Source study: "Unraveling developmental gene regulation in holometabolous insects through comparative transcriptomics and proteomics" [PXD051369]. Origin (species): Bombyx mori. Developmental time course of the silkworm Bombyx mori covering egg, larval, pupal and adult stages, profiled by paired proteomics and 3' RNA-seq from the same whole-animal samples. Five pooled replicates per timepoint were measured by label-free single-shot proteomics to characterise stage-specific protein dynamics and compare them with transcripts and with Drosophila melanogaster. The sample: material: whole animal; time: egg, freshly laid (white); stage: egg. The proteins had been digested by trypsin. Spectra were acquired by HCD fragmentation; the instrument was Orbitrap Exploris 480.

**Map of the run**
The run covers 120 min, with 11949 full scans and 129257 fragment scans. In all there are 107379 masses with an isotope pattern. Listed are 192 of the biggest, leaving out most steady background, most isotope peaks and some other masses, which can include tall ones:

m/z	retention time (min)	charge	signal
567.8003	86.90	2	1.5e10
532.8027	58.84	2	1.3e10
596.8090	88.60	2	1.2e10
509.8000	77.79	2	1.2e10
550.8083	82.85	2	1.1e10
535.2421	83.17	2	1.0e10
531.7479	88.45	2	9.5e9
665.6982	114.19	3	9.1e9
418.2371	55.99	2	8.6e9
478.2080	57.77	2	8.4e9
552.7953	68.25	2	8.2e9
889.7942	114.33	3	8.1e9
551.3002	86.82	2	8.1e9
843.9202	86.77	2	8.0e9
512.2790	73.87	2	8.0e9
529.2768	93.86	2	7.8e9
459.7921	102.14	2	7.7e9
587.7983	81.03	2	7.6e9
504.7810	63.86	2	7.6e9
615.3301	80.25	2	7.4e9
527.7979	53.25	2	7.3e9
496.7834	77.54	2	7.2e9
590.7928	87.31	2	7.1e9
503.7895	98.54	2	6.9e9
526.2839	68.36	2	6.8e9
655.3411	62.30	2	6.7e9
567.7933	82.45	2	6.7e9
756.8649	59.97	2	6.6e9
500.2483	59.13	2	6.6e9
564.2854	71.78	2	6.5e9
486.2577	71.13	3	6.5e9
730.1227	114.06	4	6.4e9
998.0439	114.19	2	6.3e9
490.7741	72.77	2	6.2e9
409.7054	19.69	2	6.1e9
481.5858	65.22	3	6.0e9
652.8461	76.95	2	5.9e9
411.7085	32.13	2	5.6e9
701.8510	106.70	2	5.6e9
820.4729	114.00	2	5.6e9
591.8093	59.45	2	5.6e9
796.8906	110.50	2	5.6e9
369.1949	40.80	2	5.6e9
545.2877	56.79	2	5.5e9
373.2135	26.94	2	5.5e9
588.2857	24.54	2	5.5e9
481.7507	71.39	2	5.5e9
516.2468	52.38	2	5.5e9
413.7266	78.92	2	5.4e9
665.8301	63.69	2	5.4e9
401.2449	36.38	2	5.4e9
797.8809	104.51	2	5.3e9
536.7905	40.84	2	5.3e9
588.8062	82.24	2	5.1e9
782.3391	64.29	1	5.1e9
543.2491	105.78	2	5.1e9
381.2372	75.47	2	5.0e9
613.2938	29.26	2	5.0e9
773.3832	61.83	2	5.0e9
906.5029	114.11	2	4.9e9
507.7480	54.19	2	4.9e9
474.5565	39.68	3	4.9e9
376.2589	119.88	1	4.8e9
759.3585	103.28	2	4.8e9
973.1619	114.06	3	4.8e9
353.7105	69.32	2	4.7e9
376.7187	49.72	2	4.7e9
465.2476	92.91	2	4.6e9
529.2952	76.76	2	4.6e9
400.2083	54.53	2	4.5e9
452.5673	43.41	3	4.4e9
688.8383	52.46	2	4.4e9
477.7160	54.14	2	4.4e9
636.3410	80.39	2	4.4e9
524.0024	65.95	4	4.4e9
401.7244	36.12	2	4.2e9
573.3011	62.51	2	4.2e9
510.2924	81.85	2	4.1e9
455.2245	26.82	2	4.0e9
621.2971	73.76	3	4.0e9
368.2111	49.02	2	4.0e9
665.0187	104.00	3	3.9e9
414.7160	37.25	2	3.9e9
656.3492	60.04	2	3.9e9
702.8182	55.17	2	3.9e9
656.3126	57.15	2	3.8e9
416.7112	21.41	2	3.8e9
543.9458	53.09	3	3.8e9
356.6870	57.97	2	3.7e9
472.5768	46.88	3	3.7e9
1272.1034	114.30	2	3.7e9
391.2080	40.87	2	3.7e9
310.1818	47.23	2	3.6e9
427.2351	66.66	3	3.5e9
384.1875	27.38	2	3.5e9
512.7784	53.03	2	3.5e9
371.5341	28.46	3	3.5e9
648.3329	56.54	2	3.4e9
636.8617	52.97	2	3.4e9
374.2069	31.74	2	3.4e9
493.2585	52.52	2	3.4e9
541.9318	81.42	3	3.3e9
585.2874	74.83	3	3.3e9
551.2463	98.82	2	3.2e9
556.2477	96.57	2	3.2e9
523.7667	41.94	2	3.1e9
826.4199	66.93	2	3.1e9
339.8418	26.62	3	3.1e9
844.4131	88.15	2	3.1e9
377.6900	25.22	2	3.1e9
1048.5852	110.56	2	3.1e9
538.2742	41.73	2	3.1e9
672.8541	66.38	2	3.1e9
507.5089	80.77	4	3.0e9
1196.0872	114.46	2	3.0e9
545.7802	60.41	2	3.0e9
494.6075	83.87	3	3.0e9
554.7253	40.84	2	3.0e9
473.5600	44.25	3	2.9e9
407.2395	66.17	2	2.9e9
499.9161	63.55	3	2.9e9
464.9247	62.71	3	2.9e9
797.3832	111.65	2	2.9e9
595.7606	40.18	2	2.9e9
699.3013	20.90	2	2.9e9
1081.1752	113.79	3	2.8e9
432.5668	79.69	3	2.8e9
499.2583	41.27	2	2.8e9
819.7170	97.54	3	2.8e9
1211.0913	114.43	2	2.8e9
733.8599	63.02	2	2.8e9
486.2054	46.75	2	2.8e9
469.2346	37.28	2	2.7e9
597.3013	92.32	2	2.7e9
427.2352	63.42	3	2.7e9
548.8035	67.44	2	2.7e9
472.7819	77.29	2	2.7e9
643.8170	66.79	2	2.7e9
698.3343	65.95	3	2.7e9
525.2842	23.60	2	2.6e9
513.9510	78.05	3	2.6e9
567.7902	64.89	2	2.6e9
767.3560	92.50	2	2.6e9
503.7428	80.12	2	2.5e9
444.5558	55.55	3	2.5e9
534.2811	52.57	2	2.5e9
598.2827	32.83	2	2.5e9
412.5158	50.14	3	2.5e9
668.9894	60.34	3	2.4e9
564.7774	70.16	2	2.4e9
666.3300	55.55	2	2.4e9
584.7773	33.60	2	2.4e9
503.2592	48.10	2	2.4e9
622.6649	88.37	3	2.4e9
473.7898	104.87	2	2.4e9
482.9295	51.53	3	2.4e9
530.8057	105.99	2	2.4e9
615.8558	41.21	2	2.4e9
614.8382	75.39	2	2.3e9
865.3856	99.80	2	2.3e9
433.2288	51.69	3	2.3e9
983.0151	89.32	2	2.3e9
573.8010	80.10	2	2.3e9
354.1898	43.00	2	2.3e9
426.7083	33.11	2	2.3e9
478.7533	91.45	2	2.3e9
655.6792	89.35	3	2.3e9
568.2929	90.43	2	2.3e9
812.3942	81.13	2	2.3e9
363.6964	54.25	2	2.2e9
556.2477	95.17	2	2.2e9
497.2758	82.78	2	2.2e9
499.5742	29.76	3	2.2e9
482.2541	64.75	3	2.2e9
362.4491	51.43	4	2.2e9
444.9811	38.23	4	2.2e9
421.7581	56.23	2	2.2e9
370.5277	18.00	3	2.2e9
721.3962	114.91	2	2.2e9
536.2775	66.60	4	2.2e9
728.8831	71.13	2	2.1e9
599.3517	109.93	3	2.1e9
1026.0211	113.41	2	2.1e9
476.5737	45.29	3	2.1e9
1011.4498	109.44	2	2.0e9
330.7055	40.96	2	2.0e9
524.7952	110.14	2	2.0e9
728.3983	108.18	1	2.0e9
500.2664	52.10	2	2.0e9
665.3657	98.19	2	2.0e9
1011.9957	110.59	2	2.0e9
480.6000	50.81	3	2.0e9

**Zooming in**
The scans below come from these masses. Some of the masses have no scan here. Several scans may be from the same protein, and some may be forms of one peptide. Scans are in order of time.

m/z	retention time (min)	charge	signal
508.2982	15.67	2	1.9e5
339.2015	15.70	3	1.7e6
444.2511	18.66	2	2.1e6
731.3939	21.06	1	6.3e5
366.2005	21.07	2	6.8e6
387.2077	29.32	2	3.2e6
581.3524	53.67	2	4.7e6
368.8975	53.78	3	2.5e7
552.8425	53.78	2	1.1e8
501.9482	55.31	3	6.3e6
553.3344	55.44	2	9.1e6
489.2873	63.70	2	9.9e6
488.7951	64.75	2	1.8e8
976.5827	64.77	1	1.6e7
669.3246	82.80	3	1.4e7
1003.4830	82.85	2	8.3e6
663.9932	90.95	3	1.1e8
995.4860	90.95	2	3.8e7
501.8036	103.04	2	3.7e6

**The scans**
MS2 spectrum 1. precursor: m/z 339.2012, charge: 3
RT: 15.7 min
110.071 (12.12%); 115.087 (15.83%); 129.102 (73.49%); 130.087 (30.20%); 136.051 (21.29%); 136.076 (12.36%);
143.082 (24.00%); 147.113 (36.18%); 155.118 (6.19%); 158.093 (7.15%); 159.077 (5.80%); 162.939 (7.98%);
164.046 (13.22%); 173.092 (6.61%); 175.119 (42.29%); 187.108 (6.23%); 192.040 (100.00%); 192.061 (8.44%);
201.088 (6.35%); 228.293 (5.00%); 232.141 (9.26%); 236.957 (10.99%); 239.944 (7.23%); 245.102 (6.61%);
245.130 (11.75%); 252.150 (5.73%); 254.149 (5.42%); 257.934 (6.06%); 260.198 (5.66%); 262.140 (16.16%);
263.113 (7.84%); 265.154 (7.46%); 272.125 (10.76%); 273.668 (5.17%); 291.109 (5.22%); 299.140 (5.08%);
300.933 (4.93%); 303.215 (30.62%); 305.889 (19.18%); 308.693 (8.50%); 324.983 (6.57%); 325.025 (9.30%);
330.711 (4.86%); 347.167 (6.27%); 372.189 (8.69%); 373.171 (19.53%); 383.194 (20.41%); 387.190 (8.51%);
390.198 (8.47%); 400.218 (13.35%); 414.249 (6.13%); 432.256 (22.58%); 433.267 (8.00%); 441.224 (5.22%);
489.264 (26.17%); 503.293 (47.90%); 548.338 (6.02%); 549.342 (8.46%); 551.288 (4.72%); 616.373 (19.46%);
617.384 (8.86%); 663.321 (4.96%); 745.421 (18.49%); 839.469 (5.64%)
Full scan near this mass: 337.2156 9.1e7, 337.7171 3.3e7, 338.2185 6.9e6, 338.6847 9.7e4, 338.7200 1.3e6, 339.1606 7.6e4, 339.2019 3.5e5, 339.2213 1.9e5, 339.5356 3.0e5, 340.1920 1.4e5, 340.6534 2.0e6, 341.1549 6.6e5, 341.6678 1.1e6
Peptide candidates:
* KAAEIAEKR (0.99)
From: Mitochondrial aldehyde dehydrogenase (692889, Q2F5Y9)
Peak assignments: 503.29 y4; 175.12 y1; 303.22 y2; 432.26 y3; 383.19 b4-NH3; 616.37 y5; 745.42 y6; 400.22 b4; 272.13 internal AAE; 308.69 y5²⁺; 158.09 y1-NH3; 414.25 y3-H2O; 252.15 y4²⁺; 254.15 b3-NH3

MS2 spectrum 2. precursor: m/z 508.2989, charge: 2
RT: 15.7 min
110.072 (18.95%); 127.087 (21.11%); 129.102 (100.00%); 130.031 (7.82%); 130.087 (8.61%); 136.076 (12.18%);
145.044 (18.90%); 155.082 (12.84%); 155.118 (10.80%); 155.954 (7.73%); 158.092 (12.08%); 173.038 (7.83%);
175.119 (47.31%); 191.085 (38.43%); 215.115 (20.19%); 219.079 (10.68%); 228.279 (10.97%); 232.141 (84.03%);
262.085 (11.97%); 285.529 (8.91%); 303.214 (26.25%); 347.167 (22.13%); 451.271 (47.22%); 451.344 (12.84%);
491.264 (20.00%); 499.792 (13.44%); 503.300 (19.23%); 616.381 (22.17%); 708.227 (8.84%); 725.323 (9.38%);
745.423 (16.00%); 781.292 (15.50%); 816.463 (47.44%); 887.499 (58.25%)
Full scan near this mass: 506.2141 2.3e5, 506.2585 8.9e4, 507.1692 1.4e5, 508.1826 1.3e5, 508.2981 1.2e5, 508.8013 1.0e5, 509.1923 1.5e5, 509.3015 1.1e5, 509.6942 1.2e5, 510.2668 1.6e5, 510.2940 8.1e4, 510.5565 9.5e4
The same neutral mass as scan 1, in a different charge state and at about the same time. Shared peaks include scan 1's y1, y2, y4, y5 and y6.
Peptide candidates:
* KAAEIAEKR (0.99)
From: Mitochondrial aldehyde dehydrogenase (692889, Q2F5Y9)
Peak assignments: 887.50 y8; 816.46 y7; 175.12 y1; 303.21 y2; 616.38 y5; 503.30 y4; 745.42 y6; 499.79 precursor-NH3²⁺; 158.09 y1-NH3

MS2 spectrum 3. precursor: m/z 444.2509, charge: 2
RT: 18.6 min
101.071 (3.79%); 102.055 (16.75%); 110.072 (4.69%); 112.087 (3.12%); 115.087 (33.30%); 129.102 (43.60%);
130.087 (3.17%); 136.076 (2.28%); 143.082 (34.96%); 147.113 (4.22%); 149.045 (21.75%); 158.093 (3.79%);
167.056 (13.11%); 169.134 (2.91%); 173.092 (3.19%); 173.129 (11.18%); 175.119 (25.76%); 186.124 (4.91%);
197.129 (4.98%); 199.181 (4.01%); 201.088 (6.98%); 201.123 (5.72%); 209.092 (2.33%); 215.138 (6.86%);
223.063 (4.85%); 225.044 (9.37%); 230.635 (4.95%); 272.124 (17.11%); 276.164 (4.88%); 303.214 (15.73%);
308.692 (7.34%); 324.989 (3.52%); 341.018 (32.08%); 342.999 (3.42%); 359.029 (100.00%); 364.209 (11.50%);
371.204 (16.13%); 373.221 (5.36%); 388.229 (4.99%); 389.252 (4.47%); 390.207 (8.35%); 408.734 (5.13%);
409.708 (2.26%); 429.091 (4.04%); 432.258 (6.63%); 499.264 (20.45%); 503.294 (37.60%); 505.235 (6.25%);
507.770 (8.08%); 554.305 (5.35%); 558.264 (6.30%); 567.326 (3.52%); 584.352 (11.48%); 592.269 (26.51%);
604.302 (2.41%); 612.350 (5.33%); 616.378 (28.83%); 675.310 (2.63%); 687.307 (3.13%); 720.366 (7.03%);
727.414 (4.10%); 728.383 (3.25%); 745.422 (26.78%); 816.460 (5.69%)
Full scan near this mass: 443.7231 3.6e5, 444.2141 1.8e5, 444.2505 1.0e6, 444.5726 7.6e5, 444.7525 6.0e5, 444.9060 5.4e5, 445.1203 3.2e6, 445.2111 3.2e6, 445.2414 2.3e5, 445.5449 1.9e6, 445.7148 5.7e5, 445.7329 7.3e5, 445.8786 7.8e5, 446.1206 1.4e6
Compared with scan 1, the neutral mass is about 128.09 Da lighter. The peaks in common include scan 1's y1, y2, y3, y4, y5, y5²⁺ and y6. Moved by the same mass: scan 1's b4 to 272.12 (b3 here).
Peptide candidates:
* AAEIAEKR (0.99)
From: Mitochondrial aldehyde dehydrogenase (692889, Q2F5Y9)
Peak assignments: 503.29 y4; 143.08 b2; 115.09 a2; 616.38 y5; 745.42 y6; 175.12 y1; 272.12 b3; 102.06 E immonium; 303.21 y2; 364.21 y6-H2O²⁺; 308.69 y5²⁺; 432.26 y3; 816.46 y7; 408.73 y7²⁺; 727.41 y6-H2O; 158.09 y1-NH3; 112.09 R-NH3 immonium

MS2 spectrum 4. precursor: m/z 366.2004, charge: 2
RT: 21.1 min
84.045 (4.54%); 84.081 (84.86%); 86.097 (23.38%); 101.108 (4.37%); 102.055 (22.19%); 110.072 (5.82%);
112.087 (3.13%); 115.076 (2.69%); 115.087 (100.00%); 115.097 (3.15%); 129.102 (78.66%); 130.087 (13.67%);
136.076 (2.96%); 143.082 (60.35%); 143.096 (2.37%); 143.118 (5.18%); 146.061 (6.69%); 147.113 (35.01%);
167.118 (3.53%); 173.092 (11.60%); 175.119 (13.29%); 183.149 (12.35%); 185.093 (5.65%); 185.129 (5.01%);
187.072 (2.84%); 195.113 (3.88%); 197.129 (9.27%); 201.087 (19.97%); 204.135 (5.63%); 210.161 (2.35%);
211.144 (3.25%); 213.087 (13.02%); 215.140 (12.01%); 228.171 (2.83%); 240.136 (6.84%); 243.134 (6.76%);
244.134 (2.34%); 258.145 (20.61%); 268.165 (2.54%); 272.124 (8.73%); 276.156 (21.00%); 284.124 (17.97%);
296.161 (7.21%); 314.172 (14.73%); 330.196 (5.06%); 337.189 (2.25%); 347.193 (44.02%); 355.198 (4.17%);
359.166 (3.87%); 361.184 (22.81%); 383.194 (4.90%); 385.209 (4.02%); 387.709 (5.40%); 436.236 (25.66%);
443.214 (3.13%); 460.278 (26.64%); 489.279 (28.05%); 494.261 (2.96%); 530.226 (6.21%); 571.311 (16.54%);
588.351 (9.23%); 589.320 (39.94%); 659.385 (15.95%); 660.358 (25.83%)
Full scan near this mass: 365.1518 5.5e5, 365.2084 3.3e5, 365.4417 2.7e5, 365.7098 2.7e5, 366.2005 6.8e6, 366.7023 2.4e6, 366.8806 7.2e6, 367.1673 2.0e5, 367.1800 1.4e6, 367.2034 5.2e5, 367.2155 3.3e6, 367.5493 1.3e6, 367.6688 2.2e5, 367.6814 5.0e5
Relative to scan 3, this peptide measures about 156.10 Da lighter. Shared peaks include that scan's b2 and b3. Moved by the same mass: that scan's y2 to 147.11 (y1 here), y3 to 276.16 (y2 here), y4 to 347.19 (y3 here), y5 to 460.28 (y4 here), y6 to 589.32 (y5 here).
Peptide candidates:
* AAEIAEK (0.95)
From: Mitochondrial aldehyde dehydrogenase (692889, Q2F5Y9)
Peak assignments: 115.09 a2; 84.08 K-NH3 immonium; 129.10 y1-H2O; 143.08 b2; 347.19 y3; 589.32 y5; 147.11 y1; 460.28 y4; 660.36 y6; 86.10 L/I immonium; 102.06 E immonium; 276.16 y2; 258.15 y2-H2O; 201.09 internal AE; 571.31 y5-H2O; 314.17 internal AEI; 130.09 y1-NH3; 215.14 internal EI-CO; 173.09 internal AE-CO; 272.12 b3; 296.16 internal AEI-H2O; 243.13 internal EI; 185.13 internal IA; 84.05 E-H2O immonium; 101.11 K immonium; 385.21 b4; 443.21 internal EIAE
Apparently also in the isolation window: KVPDAVKGER (3+, m/z 366.88): 175.12 y1; 228.17 b2; 361.18 y3; 489.28 y4; 588.35 y5; 659.39 y6

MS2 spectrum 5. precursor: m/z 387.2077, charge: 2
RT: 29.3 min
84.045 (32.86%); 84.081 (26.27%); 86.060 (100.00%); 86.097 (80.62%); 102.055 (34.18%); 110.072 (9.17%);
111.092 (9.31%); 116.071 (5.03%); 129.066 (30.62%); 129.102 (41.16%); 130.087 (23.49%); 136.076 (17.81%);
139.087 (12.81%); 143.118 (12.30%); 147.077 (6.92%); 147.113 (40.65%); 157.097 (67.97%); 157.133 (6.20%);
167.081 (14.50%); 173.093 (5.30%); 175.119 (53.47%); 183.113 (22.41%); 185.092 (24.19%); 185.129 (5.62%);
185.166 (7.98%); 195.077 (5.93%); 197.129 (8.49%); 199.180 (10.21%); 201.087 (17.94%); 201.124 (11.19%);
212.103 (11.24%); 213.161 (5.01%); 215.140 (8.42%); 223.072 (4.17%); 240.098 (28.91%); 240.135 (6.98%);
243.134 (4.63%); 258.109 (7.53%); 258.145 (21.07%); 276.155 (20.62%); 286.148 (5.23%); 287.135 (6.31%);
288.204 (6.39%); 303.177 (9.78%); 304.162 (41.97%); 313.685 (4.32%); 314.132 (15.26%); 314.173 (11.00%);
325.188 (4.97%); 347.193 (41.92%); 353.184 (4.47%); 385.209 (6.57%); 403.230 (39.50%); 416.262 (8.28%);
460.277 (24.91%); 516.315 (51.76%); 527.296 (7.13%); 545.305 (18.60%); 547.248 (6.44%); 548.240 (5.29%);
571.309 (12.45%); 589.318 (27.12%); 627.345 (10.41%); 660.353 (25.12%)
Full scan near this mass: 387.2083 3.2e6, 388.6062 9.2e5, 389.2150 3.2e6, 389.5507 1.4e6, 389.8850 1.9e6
Relative to scan 4, this peptide measures about 42.01 Da heavier. The peaks in common include scan 4's y1, y2, y3, y4, y5 and y6. Shifted by that mass: scan 4's b2 to 185.09, b3 to 314.13.
Peptide candidates:
* [+42.0106]-AAEIAEK (0.85)
From: Mitochondrial aldehyde dehydrogenase (692889, Q2F5Y9)
Peak assignments: 86.06 a1; 86.10 L/I immonium; 157.10 a2; 347.19 y3; 129.10 y1-H2O; 147.11 y1; 102.06 E immonium; 84.05 E-H2O immonium; 589.32 y5; 84.08 K-NH3 immonium; 660.35 y6; 460.28 y4; 185.09 b2; 130.09 y1-NH3; 258.15 y2-H2O; 276.16 y2; 201.09 internal AE; 314.13 b3; 167.08 b2-H2O; 571.31 y5-H2O; 314.17 internal AEI; 215.14 internal EI-CO; 385.21 internal AEIA; 157.13 internal IA-CO; 185.13 internal IA; 173.09 internal AE-CO; 243.13 internal EI

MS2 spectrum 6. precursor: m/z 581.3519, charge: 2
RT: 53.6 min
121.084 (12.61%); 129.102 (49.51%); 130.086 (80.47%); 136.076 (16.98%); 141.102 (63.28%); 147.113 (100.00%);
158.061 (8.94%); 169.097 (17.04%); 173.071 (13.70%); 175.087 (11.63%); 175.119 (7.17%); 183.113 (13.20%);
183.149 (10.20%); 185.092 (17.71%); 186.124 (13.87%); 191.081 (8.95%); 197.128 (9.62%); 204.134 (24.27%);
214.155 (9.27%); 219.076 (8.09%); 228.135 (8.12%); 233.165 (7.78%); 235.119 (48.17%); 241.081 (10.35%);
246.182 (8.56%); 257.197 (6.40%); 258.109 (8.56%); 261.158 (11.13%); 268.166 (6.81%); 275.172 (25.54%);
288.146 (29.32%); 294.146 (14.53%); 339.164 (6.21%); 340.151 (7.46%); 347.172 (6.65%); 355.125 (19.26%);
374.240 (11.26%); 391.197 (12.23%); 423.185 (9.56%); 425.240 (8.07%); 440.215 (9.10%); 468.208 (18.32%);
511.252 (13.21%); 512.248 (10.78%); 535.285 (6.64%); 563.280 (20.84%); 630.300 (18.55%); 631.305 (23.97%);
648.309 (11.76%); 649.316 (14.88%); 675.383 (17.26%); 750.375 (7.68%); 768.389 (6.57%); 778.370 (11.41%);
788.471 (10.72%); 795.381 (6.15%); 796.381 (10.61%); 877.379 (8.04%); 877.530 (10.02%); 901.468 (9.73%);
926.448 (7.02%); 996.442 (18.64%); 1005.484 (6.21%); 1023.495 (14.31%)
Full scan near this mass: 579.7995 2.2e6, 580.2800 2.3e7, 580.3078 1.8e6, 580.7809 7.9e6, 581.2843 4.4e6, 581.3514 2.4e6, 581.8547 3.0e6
Peptide candidates:
* K[+57.0215]VLNYIVAGK (0.80)
* [+57.0215]-KVLNYIVAGK (0.10)
From: Mitochondrial aldehyde dehydrogenase (692889, Q2F5Y9)
Peak assignments (first sequence): 147.11 y1; 130.09 y1-NH3; 129.10 y1-H2O; 275.17 y3; 204.13 y2; 675.38 b5; 136.08 Y immonium; 186.12 y2-H2O; 391.20 internal LNY; 374.24 y4; 788.47 b6; 228.14 internal VAG; 268.17 b2-NH3; 257.20 a2

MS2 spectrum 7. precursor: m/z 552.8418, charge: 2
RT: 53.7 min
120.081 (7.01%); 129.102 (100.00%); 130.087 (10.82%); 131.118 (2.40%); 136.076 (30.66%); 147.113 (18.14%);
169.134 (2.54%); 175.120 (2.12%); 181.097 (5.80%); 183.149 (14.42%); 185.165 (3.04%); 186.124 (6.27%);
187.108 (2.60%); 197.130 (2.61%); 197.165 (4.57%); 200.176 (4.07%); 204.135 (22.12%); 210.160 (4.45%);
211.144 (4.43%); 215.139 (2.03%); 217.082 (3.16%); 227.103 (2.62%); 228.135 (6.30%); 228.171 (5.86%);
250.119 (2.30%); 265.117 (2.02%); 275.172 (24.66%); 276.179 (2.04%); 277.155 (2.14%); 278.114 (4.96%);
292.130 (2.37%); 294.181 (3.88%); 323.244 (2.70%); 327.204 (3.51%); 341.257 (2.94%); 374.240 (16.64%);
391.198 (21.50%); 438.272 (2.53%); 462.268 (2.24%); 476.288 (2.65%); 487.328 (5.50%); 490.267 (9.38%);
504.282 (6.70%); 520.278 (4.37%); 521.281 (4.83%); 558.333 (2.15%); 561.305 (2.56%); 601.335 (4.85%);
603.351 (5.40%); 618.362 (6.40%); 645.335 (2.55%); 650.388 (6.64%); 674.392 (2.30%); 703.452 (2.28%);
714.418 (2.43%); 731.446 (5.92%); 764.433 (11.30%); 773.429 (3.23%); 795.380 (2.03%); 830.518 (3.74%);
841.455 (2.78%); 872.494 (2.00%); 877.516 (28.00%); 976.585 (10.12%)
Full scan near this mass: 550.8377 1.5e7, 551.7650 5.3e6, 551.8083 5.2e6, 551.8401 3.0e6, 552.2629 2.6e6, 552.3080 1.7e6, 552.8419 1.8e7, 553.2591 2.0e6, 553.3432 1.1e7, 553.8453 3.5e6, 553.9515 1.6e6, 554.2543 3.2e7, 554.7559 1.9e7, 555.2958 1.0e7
Peptide candidates:
* KVLNYIVAGK (0.99)
From: Mitochondrial aldehyde dehydrogenase (692889, Q2F5Y9)
Peak assignments: 129.10 y1-H2O; 136.08 Y immonium; 877.52 y8; 275.17 y3; 204.14 y2; 391.20 internal LNY; 147.11 y1; 374.24 y4; 764.43 y7; 130.09 y1-NH3; 976.59 y9; 490.27 internal VLNY; 504.28 internal LNYI; 650.39 y6; 618.36 b5; 228.14 internal LN; 186.12 y2-H2O; 731.45 b6; 228.17 b2; 487.33 y5; 278.11 internal NY; 601.34 b5-NH3; 210.16 b2-H2O; 211.14 b2-NH3; 200.18 a2; 830.52 b7; 327.20 internal VLN; 341.26 b3; 323.24 b3-H2O; 187.11 y2-NH3; 438.27 b4-NH3; 714.42 b6-NH3; 250.12 internal NY-CO; 703.45 a6; 277.16 internal YI

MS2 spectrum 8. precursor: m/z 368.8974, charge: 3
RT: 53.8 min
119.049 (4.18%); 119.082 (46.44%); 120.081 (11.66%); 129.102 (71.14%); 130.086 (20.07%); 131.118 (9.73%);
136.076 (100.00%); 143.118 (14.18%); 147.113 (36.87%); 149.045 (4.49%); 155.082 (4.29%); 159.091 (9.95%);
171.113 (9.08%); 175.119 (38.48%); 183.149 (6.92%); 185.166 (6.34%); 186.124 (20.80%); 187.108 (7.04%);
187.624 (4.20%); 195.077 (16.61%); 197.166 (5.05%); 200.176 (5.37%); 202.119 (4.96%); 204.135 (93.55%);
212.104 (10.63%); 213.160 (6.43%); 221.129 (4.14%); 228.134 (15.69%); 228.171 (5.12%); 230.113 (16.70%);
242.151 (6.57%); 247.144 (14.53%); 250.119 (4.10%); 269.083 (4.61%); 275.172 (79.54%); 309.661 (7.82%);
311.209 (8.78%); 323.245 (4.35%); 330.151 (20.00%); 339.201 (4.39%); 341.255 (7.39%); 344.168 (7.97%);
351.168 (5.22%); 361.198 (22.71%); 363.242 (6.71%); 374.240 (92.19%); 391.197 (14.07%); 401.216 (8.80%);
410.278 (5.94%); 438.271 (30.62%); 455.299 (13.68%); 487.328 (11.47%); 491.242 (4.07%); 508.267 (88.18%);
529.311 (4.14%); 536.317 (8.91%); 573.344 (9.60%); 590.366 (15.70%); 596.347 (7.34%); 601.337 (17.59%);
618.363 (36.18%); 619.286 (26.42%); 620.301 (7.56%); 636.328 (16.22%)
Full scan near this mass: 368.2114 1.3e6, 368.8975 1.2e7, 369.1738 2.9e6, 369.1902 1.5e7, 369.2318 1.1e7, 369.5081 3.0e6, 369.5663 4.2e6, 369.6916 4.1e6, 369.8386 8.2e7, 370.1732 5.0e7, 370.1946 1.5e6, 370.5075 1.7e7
Same neutral mass as scan 7, at another charge and at about the same time. Shared peaks include scan 7's b2, b3, b5, y1, y2, y3, y4 and y5.
Peptide candidates:
* KVLNYIVAGK (0.99)
From: Mitochondrial aldehyde dehydrogenase (692889, Q2F5Y9)
Peak assignments: 136.08 Y immonium; 204.14 y2; 374.24 y4; 275.17 y3; 129.10 y1-H2O; 147.11 y1; 618.36 b5; 438.27 b4-NH3; 186.12 y2-H2O; 130.09 y1-NH3; 601.34 b5-NH3; 590.37 a5; 228.13 internal LN; 143.12 internal VA-CO; 391.20 internal LNY; 455.30 b4; 487.33 y5; 171.11 internal VA; 341.26 b3; 187.11 y2-NH3; 213.16 internal VL; 185.17 internal VL-CO; 200.18 a2; 228.17 b2; 323.25 b3-H2O; 187.62 y4²⁺

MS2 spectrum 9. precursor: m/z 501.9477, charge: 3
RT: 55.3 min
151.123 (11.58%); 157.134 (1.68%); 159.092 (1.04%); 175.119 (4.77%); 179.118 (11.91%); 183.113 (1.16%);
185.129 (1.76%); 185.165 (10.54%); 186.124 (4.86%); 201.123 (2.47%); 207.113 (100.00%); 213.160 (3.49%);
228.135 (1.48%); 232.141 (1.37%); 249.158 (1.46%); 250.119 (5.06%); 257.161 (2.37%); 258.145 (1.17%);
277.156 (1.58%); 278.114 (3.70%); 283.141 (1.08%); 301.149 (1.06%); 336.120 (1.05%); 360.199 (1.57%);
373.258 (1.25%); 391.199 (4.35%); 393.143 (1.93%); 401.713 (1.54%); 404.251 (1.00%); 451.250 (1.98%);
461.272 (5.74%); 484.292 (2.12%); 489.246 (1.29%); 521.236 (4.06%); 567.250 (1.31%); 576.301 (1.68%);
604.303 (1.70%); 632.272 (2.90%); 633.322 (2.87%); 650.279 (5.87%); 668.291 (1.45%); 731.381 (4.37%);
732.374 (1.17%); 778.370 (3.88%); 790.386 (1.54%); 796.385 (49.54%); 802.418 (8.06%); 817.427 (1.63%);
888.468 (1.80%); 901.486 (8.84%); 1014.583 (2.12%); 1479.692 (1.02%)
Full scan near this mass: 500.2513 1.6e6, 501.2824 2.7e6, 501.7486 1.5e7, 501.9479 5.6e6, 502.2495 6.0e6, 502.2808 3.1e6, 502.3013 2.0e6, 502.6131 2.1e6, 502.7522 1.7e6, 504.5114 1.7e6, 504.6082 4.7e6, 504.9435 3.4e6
Peptide candidates:
* VLNYIVAGK[+57.0215]EGGAR (0.70)
From: Mitochondrial aldehyde dehydrogenase (692889, Q2F5Y9), if the peptide is right
Peak assignments: 185.17 a2; 901.49 y9; 802.42 y8; 175.12 y1; 731.38 y7; 213.16 b2; 451.25 y9²⁺; 360.20 y4; 401.71 y8²⁺; 489.25 y5

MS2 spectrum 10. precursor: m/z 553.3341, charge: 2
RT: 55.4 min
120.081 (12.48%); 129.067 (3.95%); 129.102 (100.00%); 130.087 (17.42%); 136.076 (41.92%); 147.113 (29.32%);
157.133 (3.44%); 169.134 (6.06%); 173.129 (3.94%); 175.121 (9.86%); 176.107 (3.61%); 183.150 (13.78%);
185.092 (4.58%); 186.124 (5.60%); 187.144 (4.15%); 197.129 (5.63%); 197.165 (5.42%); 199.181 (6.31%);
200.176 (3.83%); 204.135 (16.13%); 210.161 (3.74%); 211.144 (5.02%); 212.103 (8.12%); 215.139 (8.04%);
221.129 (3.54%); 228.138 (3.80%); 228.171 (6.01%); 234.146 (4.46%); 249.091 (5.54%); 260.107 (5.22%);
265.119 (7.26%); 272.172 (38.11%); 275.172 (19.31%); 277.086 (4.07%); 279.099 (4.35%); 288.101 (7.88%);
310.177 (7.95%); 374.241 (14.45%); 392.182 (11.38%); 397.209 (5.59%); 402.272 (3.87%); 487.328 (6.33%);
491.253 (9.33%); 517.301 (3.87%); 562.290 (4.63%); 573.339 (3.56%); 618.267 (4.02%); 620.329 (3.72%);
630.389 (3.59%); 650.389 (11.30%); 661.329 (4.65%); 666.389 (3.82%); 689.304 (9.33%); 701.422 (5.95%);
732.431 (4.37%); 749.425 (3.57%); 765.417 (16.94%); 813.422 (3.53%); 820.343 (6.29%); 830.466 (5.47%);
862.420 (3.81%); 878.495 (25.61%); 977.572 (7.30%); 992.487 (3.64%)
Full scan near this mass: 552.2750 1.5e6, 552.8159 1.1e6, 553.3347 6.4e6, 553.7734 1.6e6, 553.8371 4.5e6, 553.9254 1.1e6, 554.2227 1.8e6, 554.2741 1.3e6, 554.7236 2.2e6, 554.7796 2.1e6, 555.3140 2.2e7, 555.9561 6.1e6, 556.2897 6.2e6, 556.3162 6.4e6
Against scan 8, the neutral mass is about 0.98 Da heavier. The peaks in common include scan 8's b2, y1, y2, y3, y4 and y5.
Peptide candidates:
* KVLN[+0.9840]YIVAGK (0.99)
From: Mitochondrial aldehyde dehydrogenase (692889, Q2F5Y9)
Peak assignments: 129.10 y1-H2O; 136.08 Y immonium; 147.11 y1; 878.50 y8; 275.17 y3; 130.09 y1-NH3; 765.42 y7; 204.14 y2; 374.24 y4; 392.18 internal LN[+0.9840]Y; 650.39 y6; 491.25 internal VLN[+0.9840]Y; 310.18 b5²⁺; 977.57 y9; 487.33 y5; 228.17 b2; 186.12 y2-H2O; 211.14 b2-NH3; 732.43 b6; 200.18 a2; 210.16 b2-H2O

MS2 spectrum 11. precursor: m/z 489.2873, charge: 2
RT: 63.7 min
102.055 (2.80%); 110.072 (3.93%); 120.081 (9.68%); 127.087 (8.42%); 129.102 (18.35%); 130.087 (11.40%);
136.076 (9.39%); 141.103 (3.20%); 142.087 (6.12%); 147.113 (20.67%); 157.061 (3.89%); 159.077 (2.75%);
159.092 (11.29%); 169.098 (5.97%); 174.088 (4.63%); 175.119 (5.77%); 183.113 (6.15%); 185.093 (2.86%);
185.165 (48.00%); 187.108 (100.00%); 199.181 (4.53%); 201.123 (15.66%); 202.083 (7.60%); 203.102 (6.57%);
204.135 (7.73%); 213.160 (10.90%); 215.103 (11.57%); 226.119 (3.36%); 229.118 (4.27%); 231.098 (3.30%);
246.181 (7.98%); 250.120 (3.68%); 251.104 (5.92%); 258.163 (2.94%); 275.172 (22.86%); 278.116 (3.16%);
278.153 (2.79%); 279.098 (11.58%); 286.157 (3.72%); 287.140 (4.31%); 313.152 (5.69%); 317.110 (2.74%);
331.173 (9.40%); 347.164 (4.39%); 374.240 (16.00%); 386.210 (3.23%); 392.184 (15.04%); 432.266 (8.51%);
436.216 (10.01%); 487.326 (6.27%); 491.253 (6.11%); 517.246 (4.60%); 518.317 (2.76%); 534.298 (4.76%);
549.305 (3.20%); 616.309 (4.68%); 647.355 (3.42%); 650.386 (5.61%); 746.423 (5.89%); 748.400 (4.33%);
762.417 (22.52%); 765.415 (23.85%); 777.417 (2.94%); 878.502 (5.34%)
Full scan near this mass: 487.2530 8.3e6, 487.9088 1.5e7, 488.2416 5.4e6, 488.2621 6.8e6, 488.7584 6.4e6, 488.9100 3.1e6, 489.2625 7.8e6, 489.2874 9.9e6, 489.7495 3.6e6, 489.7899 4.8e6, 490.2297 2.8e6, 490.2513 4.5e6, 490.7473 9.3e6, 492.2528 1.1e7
Against scan 10, the neutral mass is about 128.09 Da lighter. Shared peaks include that scan's y1, y2, y3, y4, y5, y6, y7 and y8.
Peptide candidates:
* VLN[+0.9840]YIVAGK (0.99)
From: Mitochondrial aldehyde dehydrogenase (692889, Q2F5Y9)
Peak assignments: 187.11 y2-NH3; 185.17 a2; 765.42 y7; 275.17 y3; 147.11 y1; 129.10 y1-H2O; 374.24 y4; 201.12 internal LN[+0.9840]-CO; 392.18 internal LN[+0.9840]Y; 279.10 internal N[+0.9840]Y; 130.09 y1-NH3; 213.16 b2; 136.08 Y immonium; 204.14 y2; 487.33 y5; 491.25 b4; 251.10 internal N[+0.9840]Y-CO; 650.39 y6; 878.50 y8; 229.12 internal LN[+0.9840]

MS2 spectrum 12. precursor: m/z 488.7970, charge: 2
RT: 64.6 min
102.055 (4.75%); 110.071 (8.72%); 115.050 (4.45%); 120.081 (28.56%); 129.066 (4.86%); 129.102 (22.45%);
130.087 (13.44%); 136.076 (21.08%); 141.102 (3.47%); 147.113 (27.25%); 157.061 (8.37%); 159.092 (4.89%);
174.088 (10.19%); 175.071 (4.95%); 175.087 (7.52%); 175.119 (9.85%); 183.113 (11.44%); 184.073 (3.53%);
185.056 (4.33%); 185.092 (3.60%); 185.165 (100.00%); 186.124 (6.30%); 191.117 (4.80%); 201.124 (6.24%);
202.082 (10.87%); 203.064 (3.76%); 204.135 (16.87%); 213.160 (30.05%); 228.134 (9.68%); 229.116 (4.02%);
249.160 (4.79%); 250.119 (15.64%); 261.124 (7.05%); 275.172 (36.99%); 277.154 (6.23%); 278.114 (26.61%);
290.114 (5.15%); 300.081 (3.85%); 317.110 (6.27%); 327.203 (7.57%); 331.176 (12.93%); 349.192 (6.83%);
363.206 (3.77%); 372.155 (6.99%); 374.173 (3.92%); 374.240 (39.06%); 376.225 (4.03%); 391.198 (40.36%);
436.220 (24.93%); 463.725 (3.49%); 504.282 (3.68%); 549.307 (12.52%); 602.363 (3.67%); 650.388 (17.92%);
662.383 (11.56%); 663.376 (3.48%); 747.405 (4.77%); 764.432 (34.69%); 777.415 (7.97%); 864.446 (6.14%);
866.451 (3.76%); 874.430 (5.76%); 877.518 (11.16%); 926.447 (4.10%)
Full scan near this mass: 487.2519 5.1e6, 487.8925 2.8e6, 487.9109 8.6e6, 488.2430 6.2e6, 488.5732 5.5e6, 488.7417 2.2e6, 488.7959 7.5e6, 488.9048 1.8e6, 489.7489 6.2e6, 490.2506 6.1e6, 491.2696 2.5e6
Compared with scan 11, the neutral mass is about 0.98 Da lighter. The peaks in common include that scan's b2, y1, y2, y3, y4 and y6. Shifted by that mass: scan 11's y7 to 764.43, y8 to 877.52.
Peptide candidates:
* VLNYIVAGK (0.99)
From: Mitochondrial aldehyde dehydrogenase (692889, Q2F5Y9)
Peak assignments: 185.17 a2; 391.20 internal LNY; 374.24 y4; 275.17 y3; 764.43 y7; 213.16 b2; 147.11 y1; 278.11 internal NY; 129.10 y1-H2O; 136.08 Y immonium; 650.39 y6; 204.14 y2; 250.12 internal NY-CO; 130.09 y1-NH3; 877.52 y8; 228.13 internal LN; 327.20 b3; 186.12 y2-H2O; 277.15 internal YI; 129.07 internal AG; 249.16 internal YI-CO; 747.41 y7-NH3; 376.23 internal YIV; 504.28 internal LNYI

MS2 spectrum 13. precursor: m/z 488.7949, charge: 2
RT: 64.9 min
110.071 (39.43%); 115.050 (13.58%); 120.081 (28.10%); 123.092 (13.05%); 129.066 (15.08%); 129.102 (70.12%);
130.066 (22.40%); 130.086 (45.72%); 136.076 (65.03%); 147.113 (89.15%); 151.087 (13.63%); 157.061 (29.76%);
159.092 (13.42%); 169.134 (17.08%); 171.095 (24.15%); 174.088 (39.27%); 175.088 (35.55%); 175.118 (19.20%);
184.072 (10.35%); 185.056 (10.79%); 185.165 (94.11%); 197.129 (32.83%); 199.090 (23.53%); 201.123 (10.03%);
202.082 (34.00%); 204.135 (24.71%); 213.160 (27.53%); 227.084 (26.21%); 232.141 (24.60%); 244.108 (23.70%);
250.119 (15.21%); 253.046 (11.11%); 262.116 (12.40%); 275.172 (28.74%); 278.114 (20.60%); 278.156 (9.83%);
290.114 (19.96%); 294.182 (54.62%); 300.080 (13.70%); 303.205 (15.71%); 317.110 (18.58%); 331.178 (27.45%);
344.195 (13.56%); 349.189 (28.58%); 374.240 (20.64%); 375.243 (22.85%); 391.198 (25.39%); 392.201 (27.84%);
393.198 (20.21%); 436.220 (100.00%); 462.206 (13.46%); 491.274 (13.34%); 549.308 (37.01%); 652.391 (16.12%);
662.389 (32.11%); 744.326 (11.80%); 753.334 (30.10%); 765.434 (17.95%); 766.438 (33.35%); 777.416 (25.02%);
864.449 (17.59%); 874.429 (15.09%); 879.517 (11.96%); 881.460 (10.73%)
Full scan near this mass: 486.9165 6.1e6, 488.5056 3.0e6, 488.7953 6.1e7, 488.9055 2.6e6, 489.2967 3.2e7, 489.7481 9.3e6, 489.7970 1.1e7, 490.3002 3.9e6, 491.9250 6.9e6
The same precursor as scan 12 and at about the same time. The peaks in common include scan 12's b2, y1, y2, y3 and y4.
Peptide candidates:
* VLNYIVAGK (0.98)
From: Mitochondrial aldehyde dehydrogenase (692889, Q2F5Y9)
Peak assignments: 185.17 a2; 147.11 y1; 129.10 y1-H2O; 136.08 Y immonium; 130.09 y1-NH3; 275.17 y3; 213.16 b2; 391.20 internal LNY; 204.14 y2; 374.24 y4

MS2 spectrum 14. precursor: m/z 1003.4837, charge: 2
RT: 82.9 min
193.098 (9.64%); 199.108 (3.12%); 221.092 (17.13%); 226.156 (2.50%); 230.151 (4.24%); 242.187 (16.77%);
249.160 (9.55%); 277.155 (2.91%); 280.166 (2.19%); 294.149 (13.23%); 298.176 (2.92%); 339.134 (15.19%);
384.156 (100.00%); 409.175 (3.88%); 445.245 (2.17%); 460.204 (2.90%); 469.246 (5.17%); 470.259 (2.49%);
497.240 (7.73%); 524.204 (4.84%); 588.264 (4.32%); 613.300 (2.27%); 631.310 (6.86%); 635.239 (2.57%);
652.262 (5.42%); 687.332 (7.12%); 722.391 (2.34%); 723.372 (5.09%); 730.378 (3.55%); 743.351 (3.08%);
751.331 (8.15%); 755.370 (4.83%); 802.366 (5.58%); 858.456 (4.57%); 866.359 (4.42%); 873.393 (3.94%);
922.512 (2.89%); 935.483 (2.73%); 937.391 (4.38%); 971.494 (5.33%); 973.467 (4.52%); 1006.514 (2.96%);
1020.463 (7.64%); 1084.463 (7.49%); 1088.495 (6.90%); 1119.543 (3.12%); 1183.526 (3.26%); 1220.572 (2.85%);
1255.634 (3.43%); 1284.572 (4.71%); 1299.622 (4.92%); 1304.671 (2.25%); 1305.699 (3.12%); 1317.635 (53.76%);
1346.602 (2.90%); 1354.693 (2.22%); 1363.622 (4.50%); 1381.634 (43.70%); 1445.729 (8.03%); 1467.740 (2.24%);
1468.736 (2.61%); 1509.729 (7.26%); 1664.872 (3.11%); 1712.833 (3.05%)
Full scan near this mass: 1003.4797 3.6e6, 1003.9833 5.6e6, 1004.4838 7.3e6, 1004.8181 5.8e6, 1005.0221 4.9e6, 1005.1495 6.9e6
Peptide candidates:
* GYYIKPTVFADVQDDM[+15.9949]K (0.99)
From: Mitochondrial aldehyde dehydrogenase (692889, Q2F5Y9)
Peak assignments: 384.16 b3; 1317.64 y12-CH4SO; 1381.63 y12; 221.09 b2; 242.19 internal IK; 294.15 y2; 193.10 a2; 249.16 internal YI-CO; 751.33 y6; 1445.73 y13-CH4SO; 497.24 b4; 1020.46 y9-CH4SO; 1084.46 y9; 1509.73 y13; 687.33 y6-CH4SO; 631.31 internal PTVFAD; 652.26 y5; 469.25 a4; 723.37 y13-CH4SO²⁺; 524.20 y4; 755.37 y13²⁺; 1284.57 y11; 1363.62 y12-H2O; 866.36 y7; 937.39 y8; 588.26 y5-CH4SO; 230.15 y2-CH4SO; 873.39 y8-CH4SO; 409.18 y3; 1255.63 b11; 1183.53 y10; 199.11 internal PT; 1712.83 b15; 298.18 internal PTV; 277.16 internal YI; 460.20 y4-CH4SO; 922.51 b8; 635.24 y5-NH3; 226.16 internal KP; 722.39 b6; 280.17 internal PTV-H2O; 445.25 internal PTVF

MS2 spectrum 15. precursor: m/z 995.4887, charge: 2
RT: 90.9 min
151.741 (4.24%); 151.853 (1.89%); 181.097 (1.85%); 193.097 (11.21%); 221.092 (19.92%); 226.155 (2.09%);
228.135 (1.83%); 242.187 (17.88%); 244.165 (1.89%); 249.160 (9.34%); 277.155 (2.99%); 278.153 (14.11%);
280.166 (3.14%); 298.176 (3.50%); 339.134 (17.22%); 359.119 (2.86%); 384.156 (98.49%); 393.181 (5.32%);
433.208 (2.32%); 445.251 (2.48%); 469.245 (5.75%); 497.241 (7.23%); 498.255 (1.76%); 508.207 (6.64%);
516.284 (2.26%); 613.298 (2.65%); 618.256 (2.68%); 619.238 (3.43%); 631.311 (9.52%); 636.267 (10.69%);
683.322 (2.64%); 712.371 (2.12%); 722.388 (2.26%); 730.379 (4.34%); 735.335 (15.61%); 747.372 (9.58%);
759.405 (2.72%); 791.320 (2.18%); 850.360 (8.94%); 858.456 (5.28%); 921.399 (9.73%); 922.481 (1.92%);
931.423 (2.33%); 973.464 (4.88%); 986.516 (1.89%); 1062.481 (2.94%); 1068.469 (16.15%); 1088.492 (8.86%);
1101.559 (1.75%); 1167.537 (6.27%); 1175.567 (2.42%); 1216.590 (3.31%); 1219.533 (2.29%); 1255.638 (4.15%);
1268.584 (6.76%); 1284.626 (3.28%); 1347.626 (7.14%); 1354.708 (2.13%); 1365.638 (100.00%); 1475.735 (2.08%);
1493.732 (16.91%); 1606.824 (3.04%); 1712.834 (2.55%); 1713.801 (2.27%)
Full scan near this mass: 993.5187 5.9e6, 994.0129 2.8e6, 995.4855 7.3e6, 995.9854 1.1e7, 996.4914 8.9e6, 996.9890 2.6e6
Relative to scan 14, this peptide measures about 15.99 Da lighter. The peaks in common include scan 14's b2, b3, b4, b6, b11 and b15. Shifted by that mass: that scan's y2 to 278.15, y3 to 393.18, y4 to 508.21, y5 to 636.27, y6 to 735.34.
Peptide candidates:
* GYYIKPTVFADVQDDMK (0.99)
From: Mitochondrial aldehyde dehydrogenase (692889, Q2F5Y9)
Peak assignments: 1365.64 y12; 384.16 b3; 221.09 b2; 242.19 internal IK; 1493.73 y13; 1068.47 y9; 735.34 y6; 278.15 y2; 193.10 a2; 636.27 y5; 921.40 y8; 747.37 y13²⁺; 631.31 internal PTVFAD; 249.16 internal YI-CO; 850.36 y7; 497.24 b4; 1347.63 y12-H2O; 1268.58 y11; 508.21 y4; 1167.54 y10; 469.25 a4; 393.18 y3; 1255.64 b11; 298.18 internal PTV; 619.24 y5-NH3; 280.17 internal PTV-H2O; 1606.82 y14; 277.16 internal YI; 359.12 internal QDD; 618.26 y5-H2O; 683.32 y12²⁺; 1712.83 b15; 433.21 internal VFAD; 516.28 internal PTVFA; 722.39 b6; 1354.71 b12; 226.16 internal KP; 1475.74 y13-H2O; 228.14 internal VQ

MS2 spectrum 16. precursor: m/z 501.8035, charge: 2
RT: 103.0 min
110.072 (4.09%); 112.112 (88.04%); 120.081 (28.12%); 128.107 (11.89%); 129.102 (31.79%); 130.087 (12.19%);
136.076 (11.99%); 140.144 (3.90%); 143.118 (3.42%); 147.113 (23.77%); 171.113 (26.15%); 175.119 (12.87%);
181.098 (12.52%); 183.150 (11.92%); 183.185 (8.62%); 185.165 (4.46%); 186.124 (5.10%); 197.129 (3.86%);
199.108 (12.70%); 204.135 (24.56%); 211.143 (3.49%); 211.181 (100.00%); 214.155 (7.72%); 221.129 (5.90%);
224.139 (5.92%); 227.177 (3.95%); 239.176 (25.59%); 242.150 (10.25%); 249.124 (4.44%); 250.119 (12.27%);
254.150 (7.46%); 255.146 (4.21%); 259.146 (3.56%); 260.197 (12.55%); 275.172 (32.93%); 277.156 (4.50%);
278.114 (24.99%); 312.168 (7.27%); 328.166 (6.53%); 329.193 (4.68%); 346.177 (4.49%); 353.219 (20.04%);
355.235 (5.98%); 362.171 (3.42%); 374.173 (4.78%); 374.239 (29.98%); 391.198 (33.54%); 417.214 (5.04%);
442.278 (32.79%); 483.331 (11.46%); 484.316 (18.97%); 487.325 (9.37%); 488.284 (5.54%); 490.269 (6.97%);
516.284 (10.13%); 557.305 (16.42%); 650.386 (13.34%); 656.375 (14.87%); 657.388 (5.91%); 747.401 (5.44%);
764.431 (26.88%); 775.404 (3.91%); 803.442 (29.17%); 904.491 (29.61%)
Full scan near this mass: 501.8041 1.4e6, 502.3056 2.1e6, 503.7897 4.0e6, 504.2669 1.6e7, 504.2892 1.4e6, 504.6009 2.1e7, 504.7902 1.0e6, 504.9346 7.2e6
Against scan 12, this peptide measures about 26.01 Da heavier. Recurring here: that scan's y1, y2, y3, y4, y6 and y7. Shifted by that mass: scan 12's b2 to 239.18, b3 to 353.22.
Peptide candidates:
* [+26.0157]-VLNYIVAGK (0.85)
From: Mitochondrial aldehyde dehydrogenase (692889, Q2F5Y9)
Peak assignments: 211.18 a2; 391.20 internal LNY; 275.17 y3; 129.10 y1-H2O; 374.24 y4; 764.43 y7; 239.18 b2; 204.14 y2; 147.11 y1; 353.22 b3; 650.39 y6; 130.09 y1-NH3; 136.08 Y immonium; 516.28 b4; 487.33 y5; 490.27 internal NYIV; 488.28 a4; 747.40 y7-NH3; 186.12 y2-H2O

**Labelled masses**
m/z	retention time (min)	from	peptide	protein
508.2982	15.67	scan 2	KAAEIAEKR	Mitochondrial aldehyde dehydrogenase (Q2F5Y9)
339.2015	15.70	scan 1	KAAEIAEKR	Mitochondrial aldehyde dehydrogenase (Q2F5Y9)
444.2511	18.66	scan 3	AAEIAEKR	Mitochondrial aldehyde dehydrogenase (Q2F5Y9)
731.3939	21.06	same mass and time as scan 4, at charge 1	AAEIAEK	Mitochondrial aldehyde dehydrogenase (Q2F5Y9)
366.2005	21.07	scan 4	AAEIAEK	Mitochondrial aldehyde dehydrogenase (Q2F5Y9)
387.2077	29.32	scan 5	[+42.0106]-AAEIAEK	Mitochondrial aldehyde dehydrogenase (Q2F5Y9)
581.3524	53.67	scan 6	K[+57.0215]VLNYIVAGK (site uncertain)	Mitochondrial aldehyde dehydrogenase (Q2F5Y9)
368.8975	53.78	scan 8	KVLNYIVAGK	Mitochondrial aldehyde dehydrogenase (Q2F5Y9)
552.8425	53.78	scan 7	KVLNYIVAGK	Mitochondrial aldehyde dehydrogenase (Q2F5Y9)
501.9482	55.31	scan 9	VLNYIVAGK[+57.0215]EGGAR (uncertain)	Mitochondrial aldehyde dehydrogenase (Q2F5Y9), if the peptide is right
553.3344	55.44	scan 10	KVLN[+0.9840]YIVAGK	Mitochondrial aldehyde dehydrogenase (Q2F5Y9)
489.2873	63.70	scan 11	VLN[+0.9840]YIVAGK	Mitochondrial aldehyde dehydrogenase (Q2F5Y9)
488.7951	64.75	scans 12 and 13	VLNYIVAGK	Mitochondrial aldehyde dehydrogenase (Q2F5Y9)
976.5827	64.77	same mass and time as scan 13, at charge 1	VLNYIVAGK	Mitochondrial aldehyde dehydrogenase (Q2F5Y9)
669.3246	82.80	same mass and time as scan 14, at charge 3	GYYIKPTVFADVQDDM[+15.9949]K	Mitochondrial aldehyde dehydrogenase (Q2F5Y9)
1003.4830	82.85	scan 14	GYYIKPTVFADVQDDM[+15.9949]K	Mitochondrial aldehyde dehydrogenase (Q2F5Y9)
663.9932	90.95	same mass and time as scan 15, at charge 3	GYYIKPTVFADVQDDMK	Mitochondrial aldehyde dehydrogenase (Q2F5Y9)
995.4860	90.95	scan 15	GYYIKPTVFADVQDDMK	Mitochondrial aldehyde dehydrogenase (Q2F5Y9)
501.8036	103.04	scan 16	[+26.0157]-VLNYIVAGK	Mitochondrial aldehyde dehydrogenase (Q2F5Y9)

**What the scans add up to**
- Scans 1, 2, 3, 4, 5, 6, 7, 8, 10, 11, 12, 13, 14, 15 and 16: 6 peptides of Mitochondrial aldehyde dehydrogenase (692889, Q2F5Y9). These scans cover residues 309-317, 339-348 and 365-381 of its 488 residues. Scan 9 may belong here too.